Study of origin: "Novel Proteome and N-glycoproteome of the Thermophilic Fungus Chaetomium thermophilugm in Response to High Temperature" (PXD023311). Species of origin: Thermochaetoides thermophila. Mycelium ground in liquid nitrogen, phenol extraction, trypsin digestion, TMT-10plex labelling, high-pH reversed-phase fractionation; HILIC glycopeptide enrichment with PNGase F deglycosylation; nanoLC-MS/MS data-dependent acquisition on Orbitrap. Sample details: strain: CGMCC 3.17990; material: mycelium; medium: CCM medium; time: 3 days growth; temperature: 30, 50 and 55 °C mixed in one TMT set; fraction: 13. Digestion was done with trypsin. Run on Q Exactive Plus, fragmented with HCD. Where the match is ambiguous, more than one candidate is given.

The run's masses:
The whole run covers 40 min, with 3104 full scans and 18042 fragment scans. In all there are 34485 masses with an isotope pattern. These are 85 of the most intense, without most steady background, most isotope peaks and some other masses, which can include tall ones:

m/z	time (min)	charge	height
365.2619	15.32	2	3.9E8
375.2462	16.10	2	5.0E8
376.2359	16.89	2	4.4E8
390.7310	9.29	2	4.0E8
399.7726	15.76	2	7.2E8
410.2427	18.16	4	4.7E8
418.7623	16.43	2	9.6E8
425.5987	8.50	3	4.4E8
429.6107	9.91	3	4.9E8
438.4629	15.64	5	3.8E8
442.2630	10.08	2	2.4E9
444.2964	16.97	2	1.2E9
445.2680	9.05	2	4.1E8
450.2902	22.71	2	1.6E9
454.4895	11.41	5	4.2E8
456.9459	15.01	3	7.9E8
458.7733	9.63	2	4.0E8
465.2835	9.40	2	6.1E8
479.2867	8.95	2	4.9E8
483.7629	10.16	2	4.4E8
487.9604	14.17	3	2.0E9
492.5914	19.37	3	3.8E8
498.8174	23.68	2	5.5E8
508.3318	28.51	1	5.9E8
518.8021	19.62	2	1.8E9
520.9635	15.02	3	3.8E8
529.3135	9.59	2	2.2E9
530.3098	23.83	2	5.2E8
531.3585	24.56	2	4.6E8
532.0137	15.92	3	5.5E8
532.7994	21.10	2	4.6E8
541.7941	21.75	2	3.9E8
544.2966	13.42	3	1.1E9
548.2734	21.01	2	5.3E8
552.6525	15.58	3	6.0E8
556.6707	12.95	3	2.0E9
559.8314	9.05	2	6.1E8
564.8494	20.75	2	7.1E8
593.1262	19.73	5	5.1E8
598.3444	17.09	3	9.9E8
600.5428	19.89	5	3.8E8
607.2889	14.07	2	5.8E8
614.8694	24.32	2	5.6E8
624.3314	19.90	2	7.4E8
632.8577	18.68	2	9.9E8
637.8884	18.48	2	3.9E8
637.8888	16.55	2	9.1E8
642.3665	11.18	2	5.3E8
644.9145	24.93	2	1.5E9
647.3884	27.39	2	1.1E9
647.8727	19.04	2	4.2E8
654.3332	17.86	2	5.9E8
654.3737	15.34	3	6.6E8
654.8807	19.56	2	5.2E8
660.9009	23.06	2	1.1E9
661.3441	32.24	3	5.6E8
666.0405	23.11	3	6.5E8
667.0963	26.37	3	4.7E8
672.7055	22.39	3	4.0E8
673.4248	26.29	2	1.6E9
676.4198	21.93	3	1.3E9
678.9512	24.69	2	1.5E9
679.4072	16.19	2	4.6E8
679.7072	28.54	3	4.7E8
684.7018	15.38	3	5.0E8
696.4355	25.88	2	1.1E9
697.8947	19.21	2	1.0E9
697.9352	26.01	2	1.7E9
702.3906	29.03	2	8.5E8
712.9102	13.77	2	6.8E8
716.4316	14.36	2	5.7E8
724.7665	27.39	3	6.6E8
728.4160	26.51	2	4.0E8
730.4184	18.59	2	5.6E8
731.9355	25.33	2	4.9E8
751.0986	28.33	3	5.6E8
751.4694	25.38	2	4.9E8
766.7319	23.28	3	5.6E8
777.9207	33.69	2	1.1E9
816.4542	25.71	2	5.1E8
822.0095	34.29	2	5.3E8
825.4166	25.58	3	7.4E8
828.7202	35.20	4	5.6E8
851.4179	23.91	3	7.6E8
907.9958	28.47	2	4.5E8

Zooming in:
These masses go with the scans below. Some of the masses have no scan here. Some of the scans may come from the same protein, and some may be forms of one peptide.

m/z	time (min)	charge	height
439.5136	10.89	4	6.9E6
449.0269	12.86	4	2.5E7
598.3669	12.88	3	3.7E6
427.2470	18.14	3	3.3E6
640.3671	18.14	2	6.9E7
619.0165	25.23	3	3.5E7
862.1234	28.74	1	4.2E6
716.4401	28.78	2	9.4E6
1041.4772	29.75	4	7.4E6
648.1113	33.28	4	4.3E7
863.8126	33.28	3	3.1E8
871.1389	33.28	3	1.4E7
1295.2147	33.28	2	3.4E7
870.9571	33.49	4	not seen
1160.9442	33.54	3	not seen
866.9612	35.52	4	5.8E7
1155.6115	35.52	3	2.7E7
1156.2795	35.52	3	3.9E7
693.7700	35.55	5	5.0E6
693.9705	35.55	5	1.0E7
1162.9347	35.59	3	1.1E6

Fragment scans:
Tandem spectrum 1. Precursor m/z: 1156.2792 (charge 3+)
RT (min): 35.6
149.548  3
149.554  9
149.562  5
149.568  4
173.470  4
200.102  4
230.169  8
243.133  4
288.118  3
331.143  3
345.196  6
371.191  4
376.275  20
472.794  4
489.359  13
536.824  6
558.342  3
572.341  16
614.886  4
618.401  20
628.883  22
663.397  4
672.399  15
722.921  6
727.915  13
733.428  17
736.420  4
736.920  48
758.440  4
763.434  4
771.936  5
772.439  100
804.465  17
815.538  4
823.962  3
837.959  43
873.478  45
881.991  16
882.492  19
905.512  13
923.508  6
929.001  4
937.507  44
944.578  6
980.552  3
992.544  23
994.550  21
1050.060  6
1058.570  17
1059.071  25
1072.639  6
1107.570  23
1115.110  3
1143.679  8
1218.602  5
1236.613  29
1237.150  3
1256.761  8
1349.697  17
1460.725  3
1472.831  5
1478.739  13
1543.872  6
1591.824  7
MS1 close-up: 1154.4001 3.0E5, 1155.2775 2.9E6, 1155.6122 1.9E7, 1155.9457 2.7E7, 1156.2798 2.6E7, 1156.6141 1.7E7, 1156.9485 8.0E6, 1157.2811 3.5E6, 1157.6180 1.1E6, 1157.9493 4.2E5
Top hit: (tmt)-DK(tmt)IEQALSEAMAQLEIEDSTADELK(tmt) selected as M+2
Assignment confidence: firm
Source protein: Ribosome-associated molecular chaperone SSB1 (SSB1, G0SCU5, Chaetomium thermophilum)
Peak labels:
  376.275 y1
  489.359 y2
  618.401 y3
  733.428 y4
  804.465 y5
  905.512 y6
  992.544 y7
  1107.570 y8
  1236.613 y9
  1349.697 y10
  1478.739 y11
  1591.824 y12
  345.196 b1
  815.538 b3
  944.578 b4
  472.794 b4++
  1072.639 b5
  536.824 b5++
  1143.679 b6
  572.341 b6++
  1256.761 b7
  628.883 b7++
  672.399 b8++
  1472.831 b9
  736.920 b9++
  1543.872 b10
  772.439 b10++
  837.959 b11++
  873.478 b12++
  937.507 b13++
  1058.570 b15++
  1115.110 b16++
  1237.150 b18++
  1218.602 y9-H2O
  1460.725 y11-H2O
  663.397 b8-H2O++
  727.915 b9-H2O++
  763.434 b10-H2O++
  929.001 b13-NH3++
  1050.060 b15-NH3++
  200.102 internal QA
  243.133 internal IE
  288.118 internal SEA
  331.143 internal MAQ
  371.191 internal IEQ
  230.169 tag ion
  1059.071 b15++ M+1

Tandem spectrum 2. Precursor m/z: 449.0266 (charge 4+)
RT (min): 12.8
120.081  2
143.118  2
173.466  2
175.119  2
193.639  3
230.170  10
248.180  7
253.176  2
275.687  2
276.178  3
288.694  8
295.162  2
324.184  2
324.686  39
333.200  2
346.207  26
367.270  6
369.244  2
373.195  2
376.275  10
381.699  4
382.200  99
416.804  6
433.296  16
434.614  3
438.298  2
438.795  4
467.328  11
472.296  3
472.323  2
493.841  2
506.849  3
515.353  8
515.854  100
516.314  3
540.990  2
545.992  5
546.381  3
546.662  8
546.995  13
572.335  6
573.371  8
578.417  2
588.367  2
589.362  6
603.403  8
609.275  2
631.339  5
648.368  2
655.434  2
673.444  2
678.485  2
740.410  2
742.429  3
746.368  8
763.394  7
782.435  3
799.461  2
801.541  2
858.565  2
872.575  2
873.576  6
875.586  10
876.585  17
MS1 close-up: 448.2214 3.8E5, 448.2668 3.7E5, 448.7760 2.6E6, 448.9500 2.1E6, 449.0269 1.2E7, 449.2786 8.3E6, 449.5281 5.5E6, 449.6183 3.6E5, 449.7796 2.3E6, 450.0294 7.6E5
Top hit: (tmt)-RFDDPTVK(tmt)K(tmt)
Assignment confidence: firm
Source protein: Ribosome-associated molecular chaperone SSB1 (SSB1, G0SCU5, Chaetomium thermophilum)
Peak labels:
  376.275 y1
  367.270 y2++
  416.804 y3++
  467.328 y4++
  515.854 y5++
  573.371 y6++
  193.639 b1++
  648.368 b3
  324.686 b3++
  763.394 b4
  382.200 b4++
  506.849 y5-H2O++
  516.314 b2-NH3
  631.339 b3-NH3
  746.368 b4-NH3
  373.195 b4-H2O++
  655.434 internal PTVK(tmt)
  120.081 Imm-F
  230.170 tag ion

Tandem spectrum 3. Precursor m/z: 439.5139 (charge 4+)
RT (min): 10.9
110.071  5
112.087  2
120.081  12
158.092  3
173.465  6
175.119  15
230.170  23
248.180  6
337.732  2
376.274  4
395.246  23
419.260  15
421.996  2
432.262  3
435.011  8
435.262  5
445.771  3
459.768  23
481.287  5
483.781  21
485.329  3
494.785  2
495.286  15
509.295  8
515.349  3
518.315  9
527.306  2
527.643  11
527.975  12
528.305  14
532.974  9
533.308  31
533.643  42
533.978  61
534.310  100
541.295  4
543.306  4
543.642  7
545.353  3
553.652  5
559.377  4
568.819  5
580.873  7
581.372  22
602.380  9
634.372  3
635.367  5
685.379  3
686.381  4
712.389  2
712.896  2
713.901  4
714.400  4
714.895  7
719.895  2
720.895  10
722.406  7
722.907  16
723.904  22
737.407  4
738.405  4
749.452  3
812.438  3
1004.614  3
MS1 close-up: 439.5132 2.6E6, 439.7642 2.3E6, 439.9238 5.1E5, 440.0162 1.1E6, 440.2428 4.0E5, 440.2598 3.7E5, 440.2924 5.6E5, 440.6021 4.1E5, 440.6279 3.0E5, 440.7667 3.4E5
Top hit: (tmt)-SK(tmt)DEAFSK(tmt)R
Assignment confidence: firm
Source protein: Ribosome-associated molecular chaperone SSB1 (SSB1, G0SCU5, Chaetomium thermophilum)
Peak labels:
  175.119 y1
  419.260 y5++
  483.781 y6++
  541.295 y7++
  337.732 b2++
  395.246 b3++
  459.768 b4++
  495.286 b5++
  568.819 b6++
  527.643 b8+++
  158.092 y1-NH3
  515.349 y2-NH3
  602.380 y3-NH3
  749.452 y4-NH3
  435.011 precursor-H2O++++
  112.087 Imm-R-NH3
  120.081 Imm-F
  230.170 tag ion
  435.262 precursor-H2O++++ M+1
  527.975 b8+++ M+1
  528.305 b8+++ M+2

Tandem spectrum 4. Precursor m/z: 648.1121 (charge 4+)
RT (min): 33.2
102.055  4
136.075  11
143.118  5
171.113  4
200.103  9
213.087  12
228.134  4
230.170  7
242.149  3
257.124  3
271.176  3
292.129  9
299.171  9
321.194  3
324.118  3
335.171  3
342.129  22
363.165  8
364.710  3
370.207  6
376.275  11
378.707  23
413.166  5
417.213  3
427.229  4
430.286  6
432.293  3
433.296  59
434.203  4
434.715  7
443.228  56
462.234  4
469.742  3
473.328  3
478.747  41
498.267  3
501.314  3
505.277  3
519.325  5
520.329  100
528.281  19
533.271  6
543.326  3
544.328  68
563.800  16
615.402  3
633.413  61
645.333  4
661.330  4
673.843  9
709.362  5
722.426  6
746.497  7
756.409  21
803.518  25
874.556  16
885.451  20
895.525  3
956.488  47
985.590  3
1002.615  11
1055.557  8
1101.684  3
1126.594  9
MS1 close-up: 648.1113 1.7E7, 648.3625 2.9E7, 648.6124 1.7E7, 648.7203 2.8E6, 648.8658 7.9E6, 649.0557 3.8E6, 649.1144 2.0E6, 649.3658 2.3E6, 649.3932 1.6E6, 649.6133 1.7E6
Top hit: (tmt)-SINPDEAVAYGAAVQAGILSGK(tmt)
Assignment confidence: firm
Source protein: Ribosome-associated molecular chaperone SSB1 (SSB1, G0SCU5, Chaetomium thermophilum)
Peak labels:
  376.275 y1
  433.296 y2
  520.329 y3
  633.413 y4
  746.497 y5
  803.518 y6
  874.556 y7
  1002.615 y8
  1101.684 y9
  430.286 b2
  544.328 b3
  756.409 b5
  885.451 b6
  956.488 b7
  1055.557 b8
  1126.594 b9
  615.402 y4-H2O
  985.590 y8-NH3
  143.118 internal AV-CO
  171.113 internal AV
  200.103 internal QA
  213.087 internal PD
  228.134 internal IN
  242.149 internal AVA
  257.124 internal QAG
  292.129 internal AYG
  299.171 internal AVQ
  324.118 internal PDE-H2O
  342.129 internal PDE
  363.165 internal AYGA
  370.207 internal AAVQ
  413.166 internal PDEA
  102.055 Imm-E
  136.075 Imm-Y
  230.170 tag ion

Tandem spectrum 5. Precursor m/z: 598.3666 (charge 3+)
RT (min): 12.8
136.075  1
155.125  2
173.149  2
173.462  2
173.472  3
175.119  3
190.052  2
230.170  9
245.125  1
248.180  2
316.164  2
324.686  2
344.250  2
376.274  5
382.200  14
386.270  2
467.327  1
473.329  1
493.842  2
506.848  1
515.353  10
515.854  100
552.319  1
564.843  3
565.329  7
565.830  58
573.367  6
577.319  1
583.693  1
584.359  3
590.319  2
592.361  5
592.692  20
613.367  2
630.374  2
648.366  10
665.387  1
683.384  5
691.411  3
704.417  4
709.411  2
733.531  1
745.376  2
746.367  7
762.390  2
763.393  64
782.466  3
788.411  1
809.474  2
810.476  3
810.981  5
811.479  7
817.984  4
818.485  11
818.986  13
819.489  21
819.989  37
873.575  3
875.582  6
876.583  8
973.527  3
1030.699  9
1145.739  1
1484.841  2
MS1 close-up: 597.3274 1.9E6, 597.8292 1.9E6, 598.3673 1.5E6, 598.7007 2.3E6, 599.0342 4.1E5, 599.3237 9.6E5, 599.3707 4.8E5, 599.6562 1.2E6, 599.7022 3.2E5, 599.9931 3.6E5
The same neutral mass as scan 2, at another charge and at about the same time. The peaks in common include that scan's b3, b3++, b4, b4++, y1, y4++, y5++ and y6++.
Top hit: (tmt)-RFDDPTVK(tmt)K(tmt)
Assignment confidence: firm
Source protein: Ribosome-associated molecular chaperone SSB1 (SSB1, G0SCU5, Chaetomium thermophilum)
Peak labels:
  376.274 y1
  733.531 y2
  467.327 y4++
  1030.699 y5
  515.854 y5++
  573.367 y6++
  704.417 y8++
  386.270 b1
  648.366 b3
  324.686 b3++
  763.393 b4
  382.200 b4++
  709.411 b8++
  506.848 y5-H2O++
  745.376 b4-H2O
  746.367 b4-NH3
  592.361 precursor-H2O+++
  592.692 precursor-NH3+++
  230.170 tag ion

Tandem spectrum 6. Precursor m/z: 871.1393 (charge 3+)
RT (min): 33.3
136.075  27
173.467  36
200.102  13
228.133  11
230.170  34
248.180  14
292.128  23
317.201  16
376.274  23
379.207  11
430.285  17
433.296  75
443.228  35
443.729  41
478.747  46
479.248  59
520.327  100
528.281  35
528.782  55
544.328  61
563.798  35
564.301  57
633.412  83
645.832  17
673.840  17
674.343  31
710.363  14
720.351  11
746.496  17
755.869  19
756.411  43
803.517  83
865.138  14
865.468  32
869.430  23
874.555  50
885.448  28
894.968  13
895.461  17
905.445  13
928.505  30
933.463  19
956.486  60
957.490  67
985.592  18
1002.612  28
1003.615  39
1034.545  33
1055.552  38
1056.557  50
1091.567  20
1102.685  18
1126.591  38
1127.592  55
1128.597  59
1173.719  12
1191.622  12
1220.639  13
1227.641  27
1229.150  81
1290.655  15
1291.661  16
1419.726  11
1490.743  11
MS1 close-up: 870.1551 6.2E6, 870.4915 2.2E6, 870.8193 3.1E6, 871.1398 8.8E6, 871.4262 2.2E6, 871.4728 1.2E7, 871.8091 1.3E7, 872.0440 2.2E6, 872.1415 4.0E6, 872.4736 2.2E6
Top hit: none found

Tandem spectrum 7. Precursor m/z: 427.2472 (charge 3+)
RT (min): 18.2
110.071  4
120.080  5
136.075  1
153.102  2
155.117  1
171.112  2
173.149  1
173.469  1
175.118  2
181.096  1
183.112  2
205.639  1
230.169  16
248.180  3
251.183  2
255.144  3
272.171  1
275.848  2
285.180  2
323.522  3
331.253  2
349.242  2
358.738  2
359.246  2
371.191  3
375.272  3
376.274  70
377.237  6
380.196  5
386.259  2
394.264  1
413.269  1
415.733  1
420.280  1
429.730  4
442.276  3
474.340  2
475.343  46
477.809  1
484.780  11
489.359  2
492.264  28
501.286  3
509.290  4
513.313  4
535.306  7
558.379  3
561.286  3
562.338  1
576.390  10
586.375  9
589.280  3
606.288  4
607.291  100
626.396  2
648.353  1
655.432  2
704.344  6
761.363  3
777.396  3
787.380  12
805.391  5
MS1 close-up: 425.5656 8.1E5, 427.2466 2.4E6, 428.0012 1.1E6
Top hit: (tmt)-FDDPTVK(tmt)
Assignment confidence: firm
Source protein: Ribosome-associated molecular chaperone SSB1 (SSB1, G0SCU5, Chaetomium thermophilum)
Peak labels:
  376.274 y1
  475.343 y2
  576.390 y3
  377.237 b1
  492.264 b2
  607.291 b3
  704.344 b4
  805.391 b5
  359.246 y1-NH3
  558.379 y3-H2O
  655.432 y4-H2O
  589.280 b3-H2O
  787.380 b5-H2O
  349.242 a1
  777.396 a5
  120.080 Imm-F
  230.169 tag ion

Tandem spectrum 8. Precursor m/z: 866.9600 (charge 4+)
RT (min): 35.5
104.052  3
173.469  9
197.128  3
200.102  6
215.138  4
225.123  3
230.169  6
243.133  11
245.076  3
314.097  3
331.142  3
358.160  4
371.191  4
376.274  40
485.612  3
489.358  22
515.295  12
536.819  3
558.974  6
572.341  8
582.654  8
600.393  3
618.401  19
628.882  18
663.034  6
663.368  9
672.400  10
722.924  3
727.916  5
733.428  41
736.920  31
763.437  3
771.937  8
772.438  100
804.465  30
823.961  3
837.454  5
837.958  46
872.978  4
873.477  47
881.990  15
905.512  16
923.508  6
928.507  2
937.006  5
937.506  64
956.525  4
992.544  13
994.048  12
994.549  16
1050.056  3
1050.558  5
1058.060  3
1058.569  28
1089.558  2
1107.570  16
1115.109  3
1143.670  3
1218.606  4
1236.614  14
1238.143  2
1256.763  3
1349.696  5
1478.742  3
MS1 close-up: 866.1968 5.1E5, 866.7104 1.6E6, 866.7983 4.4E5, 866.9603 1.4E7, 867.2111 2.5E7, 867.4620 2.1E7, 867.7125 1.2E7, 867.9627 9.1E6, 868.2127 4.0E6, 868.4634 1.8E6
Top hit: (tmt)-DK(tmt)IEQALSEAMAQLEIEDSTADELK(tmt)
Assignment confidence: firm
Source protein: Ribosome-associated molecular chaperone SSB1 (SSB1, G0SCU5, Chaetomium thermophilum)
Peak labels:
  376.274 y1
  489.358 y2
  618.401 y3
  733.428 y4
  804.465 y5
  905.512 y6
  992.544 y7
  1107.570 y8
  1236.614 y9
  1349.696 y10
  1478.742 y11
  536.819 b5++
  1143.670 b6
  572.341 b6++
  1256.763 b7
  628.882 b7++
  672.400 b8++
  736.920 b9++
  772.438 b10++
  837.958 b11++
  873.477 b12++
  937.506 b13++
  994.048 b14++
  1058.569 b15++
  1115.109 b16++
  600.393 y3-H2O
  1089.558 y8-H2O
  1218.606 y9-H2O
  727.916 b9-H2O++
  763.437 b10-H2O++
  928.507 b13-H2O++
  1050.056 b15-NH3++
  200.102 internal QA
  215.138 internal IE-CO
  225.123 internal IE-H2O
  243.133 internal IE
  245.076 internal ED
  331.142 internal MAQ
  358.160 internal IED
  371.191 internal IEQ
  104.052 Imm-M
  230.169 tag ion
  994.549 b14++ M+1
  1050.558 b15-NH3++ M+1

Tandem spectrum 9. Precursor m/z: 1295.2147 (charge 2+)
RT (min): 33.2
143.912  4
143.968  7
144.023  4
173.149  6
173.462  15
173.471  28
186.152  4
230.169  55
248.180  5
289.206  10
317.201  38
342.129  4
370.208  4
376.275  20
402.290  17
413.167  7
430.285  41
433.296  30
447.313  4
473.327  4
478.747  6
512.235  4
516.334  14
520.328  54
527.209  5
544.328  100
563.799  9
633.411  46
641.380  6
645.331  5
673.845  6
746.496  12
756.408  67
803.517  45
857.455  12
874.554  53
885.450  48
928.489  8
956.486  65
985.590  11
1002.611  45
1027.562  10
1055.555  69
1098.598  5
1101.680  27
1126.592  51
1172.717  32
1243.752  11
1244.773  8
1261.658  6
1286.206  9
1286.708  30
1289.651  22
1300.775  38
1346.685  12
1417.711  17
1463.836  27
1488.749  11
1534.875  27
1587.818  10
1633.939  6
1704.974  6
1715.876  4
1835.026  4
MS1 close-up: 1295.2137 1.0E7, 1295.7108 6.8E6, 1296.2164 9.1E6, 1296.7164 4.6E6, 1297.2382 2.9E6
Same neutral mass as scan 4, at another charge and at about the same time. The peaks in common include scan 4's y2, y3, y4, y5, y6, y7, y8 and y9.
Top hit: (tmt)-SINPDEAVAYGAAVQAGILSGK(tmt)
Assignment confidence: firm
Source protein: Ribosome-associated molecular chaperone SSB1 (SSB1, G0SCU5, Chaetomium thermophilum)
Peak labels:
  376.275 y1
  433.296 y2
  520.328 y3
  633.411 y4
  746.496 y5
  803.517 y6
  874.554 y7
  1002.611 y8
  1101.680 y9
  1172.717 y10
  1243.752 y11
  1300.775 y12
  1463.836 y13
  1534.875 y14
  1633.939 y15
  1704.974 y16
  317.201 b1
  430.285 b2
  544.328 b3
  641.380 b4
  756.408 b5
  885.450 b6
  956.486 b7
  1055.555 b8
  1126.592 b9
  1289.651 b10
  1346.685 b11
  1417.711 b12
  1488.749 b13
  1587.818 b14
  1715.876 b15
  985.590 y8-NH3
  289.206 a1
  402.290 a2
  516.334 a3
  857.455 a6
  928.489 a7
  1027.562 a8
  1098.598 a9
  1261.658 a10
  1286.206 precursor-H2O++
  1286.708 precursor-NH3++
  342.129 internal PDE
  370.208 internal AAVQ
  413.167 internal PDEA
  512.235 internal PDEAV
  230.169 tag ion

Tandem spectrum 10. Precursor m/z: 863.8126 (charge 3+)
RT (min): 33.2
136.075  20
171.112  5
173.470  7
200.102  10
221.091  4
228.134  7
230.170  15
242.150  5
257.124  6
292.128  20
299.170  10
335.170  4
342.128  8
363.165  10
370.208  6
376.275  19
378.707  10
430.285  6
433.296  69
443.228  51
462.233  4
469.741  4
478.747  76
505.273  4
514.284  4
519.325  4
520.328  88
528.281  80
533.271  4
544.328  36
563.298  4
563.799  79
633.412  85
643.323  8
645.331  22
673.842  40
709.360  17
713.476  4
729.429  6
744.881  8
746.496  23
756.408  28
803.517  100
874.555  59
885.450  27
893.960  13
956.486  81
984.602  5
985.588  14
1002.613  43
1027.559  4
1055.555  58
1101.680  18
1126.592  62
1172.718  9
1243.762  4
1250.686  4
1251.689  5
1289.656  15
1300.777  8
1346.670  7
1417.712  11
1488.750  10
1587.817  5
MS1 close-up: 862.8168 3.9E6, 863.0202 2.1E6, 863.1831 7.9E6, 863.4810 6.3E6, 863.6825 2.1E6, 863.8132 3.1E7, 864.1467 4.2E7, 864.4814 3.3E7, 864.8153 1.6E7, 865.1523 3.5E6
Same neutral mass as scan 9, at another charge and at about the same time. The peaks in common include scan 9's y5, y6, y7, y8, y9, y10, y11 and y12.
Top hit: (tmt)-SINPDEAVAYGAAVQAGILSGK(tmt)
Assignment confidence: firm
Source protein: Ribosome-associated molecular chaperone SSB1 (SSB1, G0SCU5, Chaetomium thermophilum)
Peak labels:
  376.275 y1
  433.296 y2
  520.328 y3
  633.412 y4
  746.496 y5
  803.517 y6
  874.555 y7
  1002.613 y8
  1101.680 y9
  1172.718 y10
  1243.762 y11
  1300.777 y12
  430.285 b2
  544.328 b3
  756.408 b5
  885.450 b6
  956.486 b7
  1055.555 b8
  1126.592 b9
  1289.656 b10
  1346.670 b11
  1417.712 b12
  1488.750 b13
  1587.817 b14
  984.602 y8-H2O
  985.588 y8-NH3
  1027.559 a8
  171.112 internal AV
  200.102 internal QA
  221.091 internal YG
  228.134 internal IN
  242.150 internal AVA
  257.124 internal QAG
  292.128 internal AYG
  299.170 internal AVQ
  342.128 internal PDE
  363.165 internal AYGA
  370.208 internal AAVQ
  136.075 Imm-Y
  230.170 tag ion

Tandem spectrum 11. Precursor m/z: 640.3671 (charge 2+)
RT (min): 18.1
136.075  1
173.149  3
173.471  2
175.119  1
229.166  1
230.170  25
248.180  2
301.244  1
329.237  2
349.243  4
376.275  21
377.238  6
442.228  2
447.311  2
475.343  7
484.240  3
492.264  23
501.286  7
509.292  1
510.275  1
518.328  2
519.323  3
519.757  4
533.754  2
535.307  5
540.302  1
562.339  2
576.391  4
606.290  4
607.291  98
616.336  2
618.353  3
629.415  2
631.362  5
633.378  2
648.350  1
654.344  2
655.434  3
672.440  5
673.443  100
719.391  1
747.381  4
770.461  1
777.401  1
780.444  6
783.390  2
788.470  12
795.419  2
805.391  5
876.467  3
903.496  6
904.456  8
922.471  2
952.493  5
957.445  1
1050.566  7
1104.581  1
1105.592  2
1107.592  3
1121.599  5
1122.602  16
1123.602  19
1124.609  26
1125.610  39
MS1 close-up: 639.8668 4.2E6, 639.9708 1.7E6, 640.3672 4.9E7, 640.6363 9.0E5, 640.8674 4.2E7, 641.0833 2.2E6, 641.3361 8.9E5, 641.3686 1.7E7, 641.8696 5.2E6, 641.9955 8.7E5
Same neutral mass as scan 7, in a different charge state and at about the same time. The peaks in common include that scan's b1, b2, b3, b5, y1, y2 and y3.
Top hit: (tmt)-FDDPTVK(tmt)
Assignment confidence: firm
Source protein: Ribosome-associated molecular chaperone SSB1 (SSB1, G0SCU5, Chaetomium thermophilum)
Peak labels:
  376.275 y1
  475.343 y2
  576.391 y3
  673.443 y4
  788.470 y5
  903.496 y6
  377.238 b1
  492.264 b2
  607.291 b3
  805.391 b5
  904.456 b6
  655.434 y4-H2O
  770.461 y5-H2O
  349.243 a1
  777.401 a5
  876.467 a6
  631.362 precursor-H2O++
  230.170 tag ion

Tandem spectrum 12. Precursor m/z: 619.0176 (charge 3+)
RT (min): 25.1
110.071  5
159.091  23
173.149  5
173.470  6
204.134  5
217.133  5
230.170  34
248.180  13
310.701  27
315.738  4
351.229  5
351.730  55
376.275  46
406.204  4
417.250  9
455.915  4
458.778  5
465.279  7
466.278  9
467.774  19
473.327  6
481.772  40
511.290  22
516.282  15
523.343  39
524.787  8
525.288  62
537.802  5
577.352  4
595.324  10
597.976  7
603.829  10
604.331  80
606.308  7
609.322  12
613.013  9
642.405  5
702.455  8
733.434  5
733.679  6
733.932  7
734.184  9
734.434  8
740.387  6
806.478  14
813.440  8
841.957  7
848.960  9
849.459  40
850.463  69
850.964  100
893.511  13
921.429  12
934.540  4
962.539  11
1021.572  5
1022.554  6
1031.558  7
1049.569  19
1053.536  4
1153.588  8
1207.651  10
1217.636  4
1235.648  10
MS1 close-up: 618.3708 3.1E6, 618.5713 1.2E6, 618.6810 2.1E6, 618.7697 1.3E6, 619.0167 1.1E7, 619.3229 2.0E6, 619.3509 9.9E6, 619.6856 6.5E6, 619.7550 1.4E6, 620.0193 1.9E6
Top hit: (tmt)-K(tmt)DMESWPFK(tmt)
Assignment confidence: firm
Source protein: Ribosome-associated molecular chaperone SSB1 (SSB1, G0SCU5, Chaetomium thermophilum)
Peak labels:
  376.275 y1
  523.343 y2
  310.701 y3++
  806.478 y4
  893.511 y5
  1022.554 y6
  1153.588 y7
  702.455 b2
  351.730 b2++
  417.250 b3++
  962.539 b4
  481.772 b4++
  1049.569 b5
  525.288 b5++
  1235.648 b6
  740.387 b8++
  1031.558 b5-H2O
  516.282 b5-H2O++
  1217.636 b6-H2O
  609.322 b6-H2O++
  934.540 a4
  1021.572 a5
  1207.651 a6
  613.013 precursor-H2O+++
  159.091 Imm-W
  230.170 tag ion

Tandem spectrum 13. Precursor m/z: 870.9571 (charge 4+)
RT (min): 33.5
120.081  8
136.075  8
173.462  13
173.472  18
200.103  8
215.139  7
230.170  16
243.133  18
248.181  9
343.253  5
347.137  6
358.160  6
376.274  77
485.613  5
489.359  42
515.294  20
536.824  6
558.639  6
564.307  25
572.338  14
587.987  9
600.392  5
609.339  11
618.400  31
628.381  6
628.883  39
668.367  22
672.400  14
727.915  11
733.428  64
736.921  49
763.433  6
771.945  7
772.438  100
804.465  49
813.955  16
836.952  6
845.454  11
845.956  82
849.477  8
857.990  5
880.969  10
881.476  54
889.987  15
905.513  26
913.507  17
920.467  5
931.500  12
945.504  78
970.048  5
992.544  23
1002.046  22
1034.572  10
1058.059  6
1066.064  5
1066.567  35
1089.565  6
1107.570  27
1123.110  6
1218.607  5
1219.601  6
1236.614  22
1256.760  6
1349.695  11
Against scan 8, the neutral mass is about 15.99 Da heavier. Recurring here: scan 8's y3, y4, y5, y6, y7, y8, y9 and y10. Moved by the same mass, divided by the ion's charge: that scan's b11++ to 845.956, b12++ to 881.476, b13++ to 945.504, b14++ to 1002.046, b15++ to 1066.567.
Top hit: (tmt)-DK(tmt)IEQALSEAM(ox)AQLEIEDSTADELK(tmt)
Assignment confidence: firm
Source protein: Ribosome-associated molecular chaperone SSB1 (SSB1, G0SCU5, Chaetomium thermophilum)
Peak labels:
  376.274 y1
  489.359 y2
  618.400 y3
  733.428 y4
  804.465 y5
  905.513 y6
  992.544 y7
  1107.570 y8
  1236.614 y9
  1349.695 y10
  536.824 b5++
  572.338 b6++
  1256.760 b7
  628.883 b7++
  672.400 b8++
  736.921 b9++
  772.438 b10++
  845.956 b11++
  881.476 b12++
  945.504 b13++
  1002.046 b14++
  1066.567 b15++
  1123.110 b16++
  600.392 y3-H2O
  1089.565 y8-H2O
  1218.607 y9-H2O
  727.915 b9-H2O++
  763.433 b10-H2O++
  836.952 b11-H2O++
  1058.059 b15-NH3++
  200.103 internal QA
  215.139 internal IE-CO
  243.133 internal IE
  347.137 internal M(ox)AQ
  358.160 internal IED
  230.170 tag ion
  1219.601 y9-H2O M+1

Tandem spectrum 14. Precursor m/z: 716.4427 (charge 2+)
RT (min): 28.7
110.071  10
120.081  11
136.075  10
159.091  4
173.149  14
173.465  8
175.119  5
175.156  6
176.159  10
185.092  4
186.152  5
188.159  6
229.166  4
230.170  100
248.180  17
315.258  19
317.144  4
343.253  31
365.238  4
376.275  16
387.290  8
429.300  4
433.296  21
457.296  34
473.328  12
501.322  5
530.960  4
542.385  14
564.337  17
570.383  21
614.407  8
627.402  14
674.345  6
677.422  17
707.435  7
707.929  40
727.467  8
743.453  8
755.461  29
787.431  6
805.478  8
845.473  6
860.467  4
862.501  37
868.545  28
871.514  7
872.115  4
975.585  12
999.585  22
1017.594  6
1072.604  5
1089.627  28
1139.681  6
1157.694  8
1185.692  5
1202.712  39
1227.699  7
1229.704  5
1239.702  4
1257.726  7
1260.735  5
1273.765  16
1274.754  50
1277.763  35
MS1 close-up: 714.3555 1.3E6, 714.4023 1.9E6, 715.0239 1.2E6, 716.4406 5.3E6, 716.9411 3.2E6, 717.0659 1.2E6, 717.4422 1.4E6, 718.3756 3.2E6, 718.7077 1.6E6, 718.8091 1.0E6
Top hit: (tmt)-ARLGRDSAK(tmt)
Assignment confidence: speculative
Source protein: Cyclic nucleotide-binding domain-containing protein (CTHT_0074140, G0SI15, Chaetomium thermophilum), if the peptide is right
Peak labels:
  376.275 y1
  805.478 y5
  862.501 y6
  975.585 y7
  570.383 b3
  627.402 b4
  429.300 y2-H2O
  845.473 y6-NH3
  707.435 precursor-H2O++
  707.929 precursor-NH3++
  230.170 tag ion

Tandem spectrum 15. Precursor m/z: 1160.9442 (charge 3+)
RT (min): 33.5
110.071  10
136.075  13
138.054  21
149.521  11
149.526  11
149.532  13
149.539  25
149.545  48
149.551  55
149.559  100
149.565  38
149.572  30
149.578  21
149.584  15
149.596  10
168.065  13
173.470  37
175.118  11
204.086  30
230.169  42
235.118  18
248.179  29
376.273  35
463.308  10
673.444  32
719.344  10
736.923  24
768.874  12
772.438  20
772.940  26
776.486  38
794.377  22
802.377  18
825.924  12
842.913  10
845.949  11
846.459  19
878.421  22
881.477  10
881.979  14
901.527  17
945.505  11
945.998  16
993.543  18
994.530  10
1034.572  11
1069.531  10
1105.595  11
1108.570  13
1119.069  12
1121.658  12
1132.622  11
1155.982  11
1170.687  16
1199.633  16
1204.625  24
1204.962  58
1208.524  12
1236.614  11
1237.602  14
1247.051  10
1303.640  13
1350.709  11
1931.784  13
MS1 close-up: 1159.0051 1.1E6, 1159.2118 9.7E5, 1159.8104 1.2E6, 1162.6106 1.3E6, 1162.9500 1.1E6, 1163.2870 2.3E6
The same neutral mass as scan 13, in a different charge state and at about the same time. Shared peaks include scan 13's b9++, b10++, b11++, b12++, b13++, y1 and y9.
Top hit: (tmt)-DK(tmt)IEQALSEAM(ox)AQLEIEDSTADELK(tmt)
Assignment confidence: good
Source protein: Ribosome-associated molecular chaperone SSB1 (SSB1, G0SCU5, Chaetomium thermophilum)
Peak labels:
  376.273 y1
  1236.614 y9
  1069.531 y17++
  736.923 b9++
  772.438 b10++
  845.949 b11++
  881.477 b12++
  945.505 b13++
  993.543 b14-NH3++
  230.169 tag ion
  772.940 b10++ M+1
  881.979 b12++ M+1
  945.998 b13++ M+1

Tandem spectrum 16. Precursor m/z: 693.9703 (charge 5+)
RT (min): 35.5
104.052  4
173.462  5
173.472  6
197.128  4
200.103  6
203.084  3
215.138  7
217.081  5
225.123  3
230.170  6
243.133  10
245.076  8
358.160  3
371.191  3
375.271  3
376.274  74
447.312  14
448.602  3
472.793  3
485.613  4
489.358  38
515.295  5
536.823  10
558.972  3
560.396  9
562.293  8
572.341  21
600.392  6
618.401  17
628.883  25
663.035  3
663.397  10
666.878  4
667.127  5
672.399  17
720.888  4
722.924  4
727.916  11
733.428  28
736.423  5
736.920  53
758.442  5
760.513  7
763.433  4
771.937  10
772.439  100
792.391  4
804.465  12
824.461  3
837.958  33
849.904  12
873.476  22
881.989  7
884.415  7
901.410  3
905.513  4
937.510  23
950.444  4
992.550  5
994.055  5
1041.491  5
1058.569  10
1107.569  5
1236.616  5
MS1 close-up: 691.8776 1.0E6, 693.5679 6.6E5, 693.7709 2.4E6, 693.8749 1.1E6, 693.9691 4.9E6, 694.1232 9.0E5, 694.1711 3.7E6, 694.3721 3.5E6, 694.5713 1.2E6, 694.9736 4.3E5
Top hit: (tmt)-DK(tmt)IEQALSEAMAQLEIEDSTADELK(tmt) selected as M+1
Assignment confidence: firm
Source protein: Ribosome-associated molecular chaperone SSB1 (SSB1, G0SCU5, Chaetomium thermophilum)
Peak labels:
  376.274 y1
  489.358 y2
  618.401 y3
  733.428 y4
  804.465 y5
  905.513 y6
  992.550 y7
  1107.569 y8
  1236.616 y9
  472.793 b4++
  536.823 b5++
  572.341 b6++
  628.883 b7++
  672.399 b8++
  736.920 b9++
  772.439 b10++
  837.958 b11++
  873.476 b12++
  937.510 b13++
  994.055 b14++
  1058.569 b15++
  600.392 y3-H2O
  663.397 b8-H2O++
  727.916 b9-H2O++
  763.433 b10-H2O++
  200.103 internal QA
  203.084 internal AM
  215.138 internal IE-CO
  217.081 internal SE
  225.123 internal IE-H2O
  243.133 internal IE
  245.076 internal ED
  358.160 internal IED
  371.191 internal IEQ
  104.052 Imm-M
  230.170 tag ion

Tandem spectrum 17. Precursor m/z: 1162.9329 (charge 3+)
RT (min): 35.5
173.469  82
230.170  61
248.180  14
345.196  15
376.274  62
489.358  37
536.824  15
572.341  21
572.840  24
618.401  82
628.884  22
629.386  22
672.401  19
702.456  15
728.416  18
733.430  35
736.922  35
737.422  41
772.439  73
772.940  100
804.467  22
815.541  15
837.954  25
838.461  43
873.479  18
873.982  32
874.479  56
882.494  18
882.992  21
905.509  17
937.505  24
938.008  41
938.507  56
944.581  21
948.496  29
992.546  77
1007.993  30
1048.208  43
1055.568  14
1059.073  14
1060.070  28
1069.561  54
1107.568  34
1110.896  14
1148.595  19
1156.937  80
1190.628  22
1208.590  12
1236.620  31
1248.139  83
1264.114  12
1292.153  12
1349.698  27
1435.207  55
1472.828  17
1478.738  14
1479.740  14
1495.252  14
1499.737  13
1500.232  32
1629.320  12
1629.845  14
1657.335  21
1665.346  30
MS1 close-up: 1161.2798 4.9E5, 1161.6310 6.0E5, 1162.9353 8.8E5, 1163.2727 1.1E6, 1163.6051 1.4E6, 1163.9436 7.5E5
Against scan 8, this peptide measures about 21.97 Da heavier. Shared peaks include that scan's y3, y4, y5, y6, y7, y8, y9 and y10. Shifted by that mass, divided by the ion's charge: scan 8's b15++ to 1069.561.
Top hit: (tmt)-DK(tmt)IEQALSEAMAQLEIEDSTADELK(tmt) plus a sodium ion in place of a proton (+21.982 Da), site not determined
Assignment confidence: good
Source protein: Ribosome-associated molecular chaperone SSB1 (SSB1, G0SCU5, Chaetomium thermophilum)
Peak labels:
  376.274 y1
  489.358 y2
  618.401 y3
  733.430 y4
  804.467 y5
  905.509 y6
  992.546 y7
  1107.568 y8
  1236.620 y9
  1349.698 y10
  1007.993 y16++
  1048.208 y24+++
  345.196 b1
  702.456 b2
  815.541 b3
  944.581 b4
  536.824 b5++
  572.341 b6++
  628.884 b7++
  672.401 b8++
  1472.828 b9
  736.922 b9++
  772.439 b10++
  837.954 b11++
  873.479 b12++
  937.505 b13++
  1069.561 b15++
  1190.628 b17++
  1248.139 b18++
  1435.207 b22++
  1499.737 b23++
  728.416 b9-NH3++
  1156.937 precursor-H2O+++
  230.170 tag ion
  572.840 b6++ M+1
  629.386 b7++ M+1
  737.422 b9++ M+1
  772.940 b10++ M+1
  838.461 b11++ M+1
  873.982 b12++ M+1
  874.479 b12++ M+2
  938.008 b13++ M+1
  938.507 b13++ M+2
  1500.232 b23++ M+1

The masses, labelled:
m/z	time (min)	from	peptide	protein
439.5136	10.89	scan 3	(tmt)-SK(tmt)DEAFSK(tmt)R	SSB1
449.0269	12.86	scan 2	(tmt)-RFDDPTVK(tmt)K(tmt)	SSB1
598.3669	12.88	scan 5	(tmt)-RFDDPTVK(tmt)K(tmt)	SSB1
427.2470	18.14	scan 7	(tmt)-FDDPTVK(tmt)	SSB1
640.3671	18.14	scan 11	(tmt)-FDDPTVK(tmt)	SSB1
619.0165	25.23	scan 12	(tmt)-K(tmt)DMESWPFK(tmt)	SSB1
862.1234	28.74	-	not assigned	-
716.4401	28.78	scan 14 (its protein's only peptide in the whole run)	(tmt)-ARLGRDSAK(tmt) (only a guess)	Cyclic nucleotide-binding domain-containing protein (G0SI15), if the peptide is right (rests on one peptide)
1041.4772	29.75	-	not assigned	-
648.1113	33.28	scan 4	(tmt)-SINPDEAVAYGAAVQAGILSGK(tmt)	SSB1
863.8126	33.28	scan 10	(tmt)-SINPDEAVAYGAAVQAGILSGK(tmt)	SSB1
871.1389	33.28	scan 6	not assigned	-
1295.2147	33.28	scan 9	(tmt)-SINPDEAVAYGAAVQAGILSGK(tmt)	SSB1
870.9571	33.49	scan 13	(tmt)-DK(tmt)IEQALSEAM(ox)AQLEIEDSTADELK(tmt)	SSB1
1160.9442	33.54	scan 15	(tmt)-DK(tmt)IEQALSEAM(ox)AQLEIEDSTADELK(tmt)	SSB1
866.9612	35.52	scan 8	(tmt)-DK(tmt)IEQALSEAMAQLEIEDSTADELK(tmt)	SSB1
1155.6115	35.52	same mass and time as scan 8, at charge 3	(tmt)-DK(tmt)IEQALSEAMAQLEIEDSTADELK(tmt)	SSB1
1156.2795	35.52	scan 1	(tmt)-DK(tmt)IEQALSEAMAQLEIEDSTADELK(tmt) selected as M+2	SSB1
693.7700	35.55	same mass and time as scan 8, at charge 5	(tmt)-DK(tmt)IEQALSEAMAQLEIEDSTADELK(tmt)	SSB1
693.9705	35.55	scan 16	(tmt)-DK(tmt)IEQALSEAMAQLEIEDSTADELK(tmt) selected as M+1	SSB1
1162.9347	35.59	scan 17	(tmt)-DK(tmt)IEQALSEAMAQLEIEDSTADELK(tmt) with a sodium ion in place of a proton (+21.982 Da); the site is not settled	SSB1

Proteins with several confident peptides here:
- Scans 1, 2, 3, 4, 5, 7, 8, 9, 10, 11, 12, 13, 15, 16 and 17: 6 peptides of Ribosome-associated molecular chaperone SSB1 (SSB1, G0SCU5, Chaetomium thermophilum). These scans cover residues 80-96, 366-387, 532-540 and 573-597 of its 614 residues.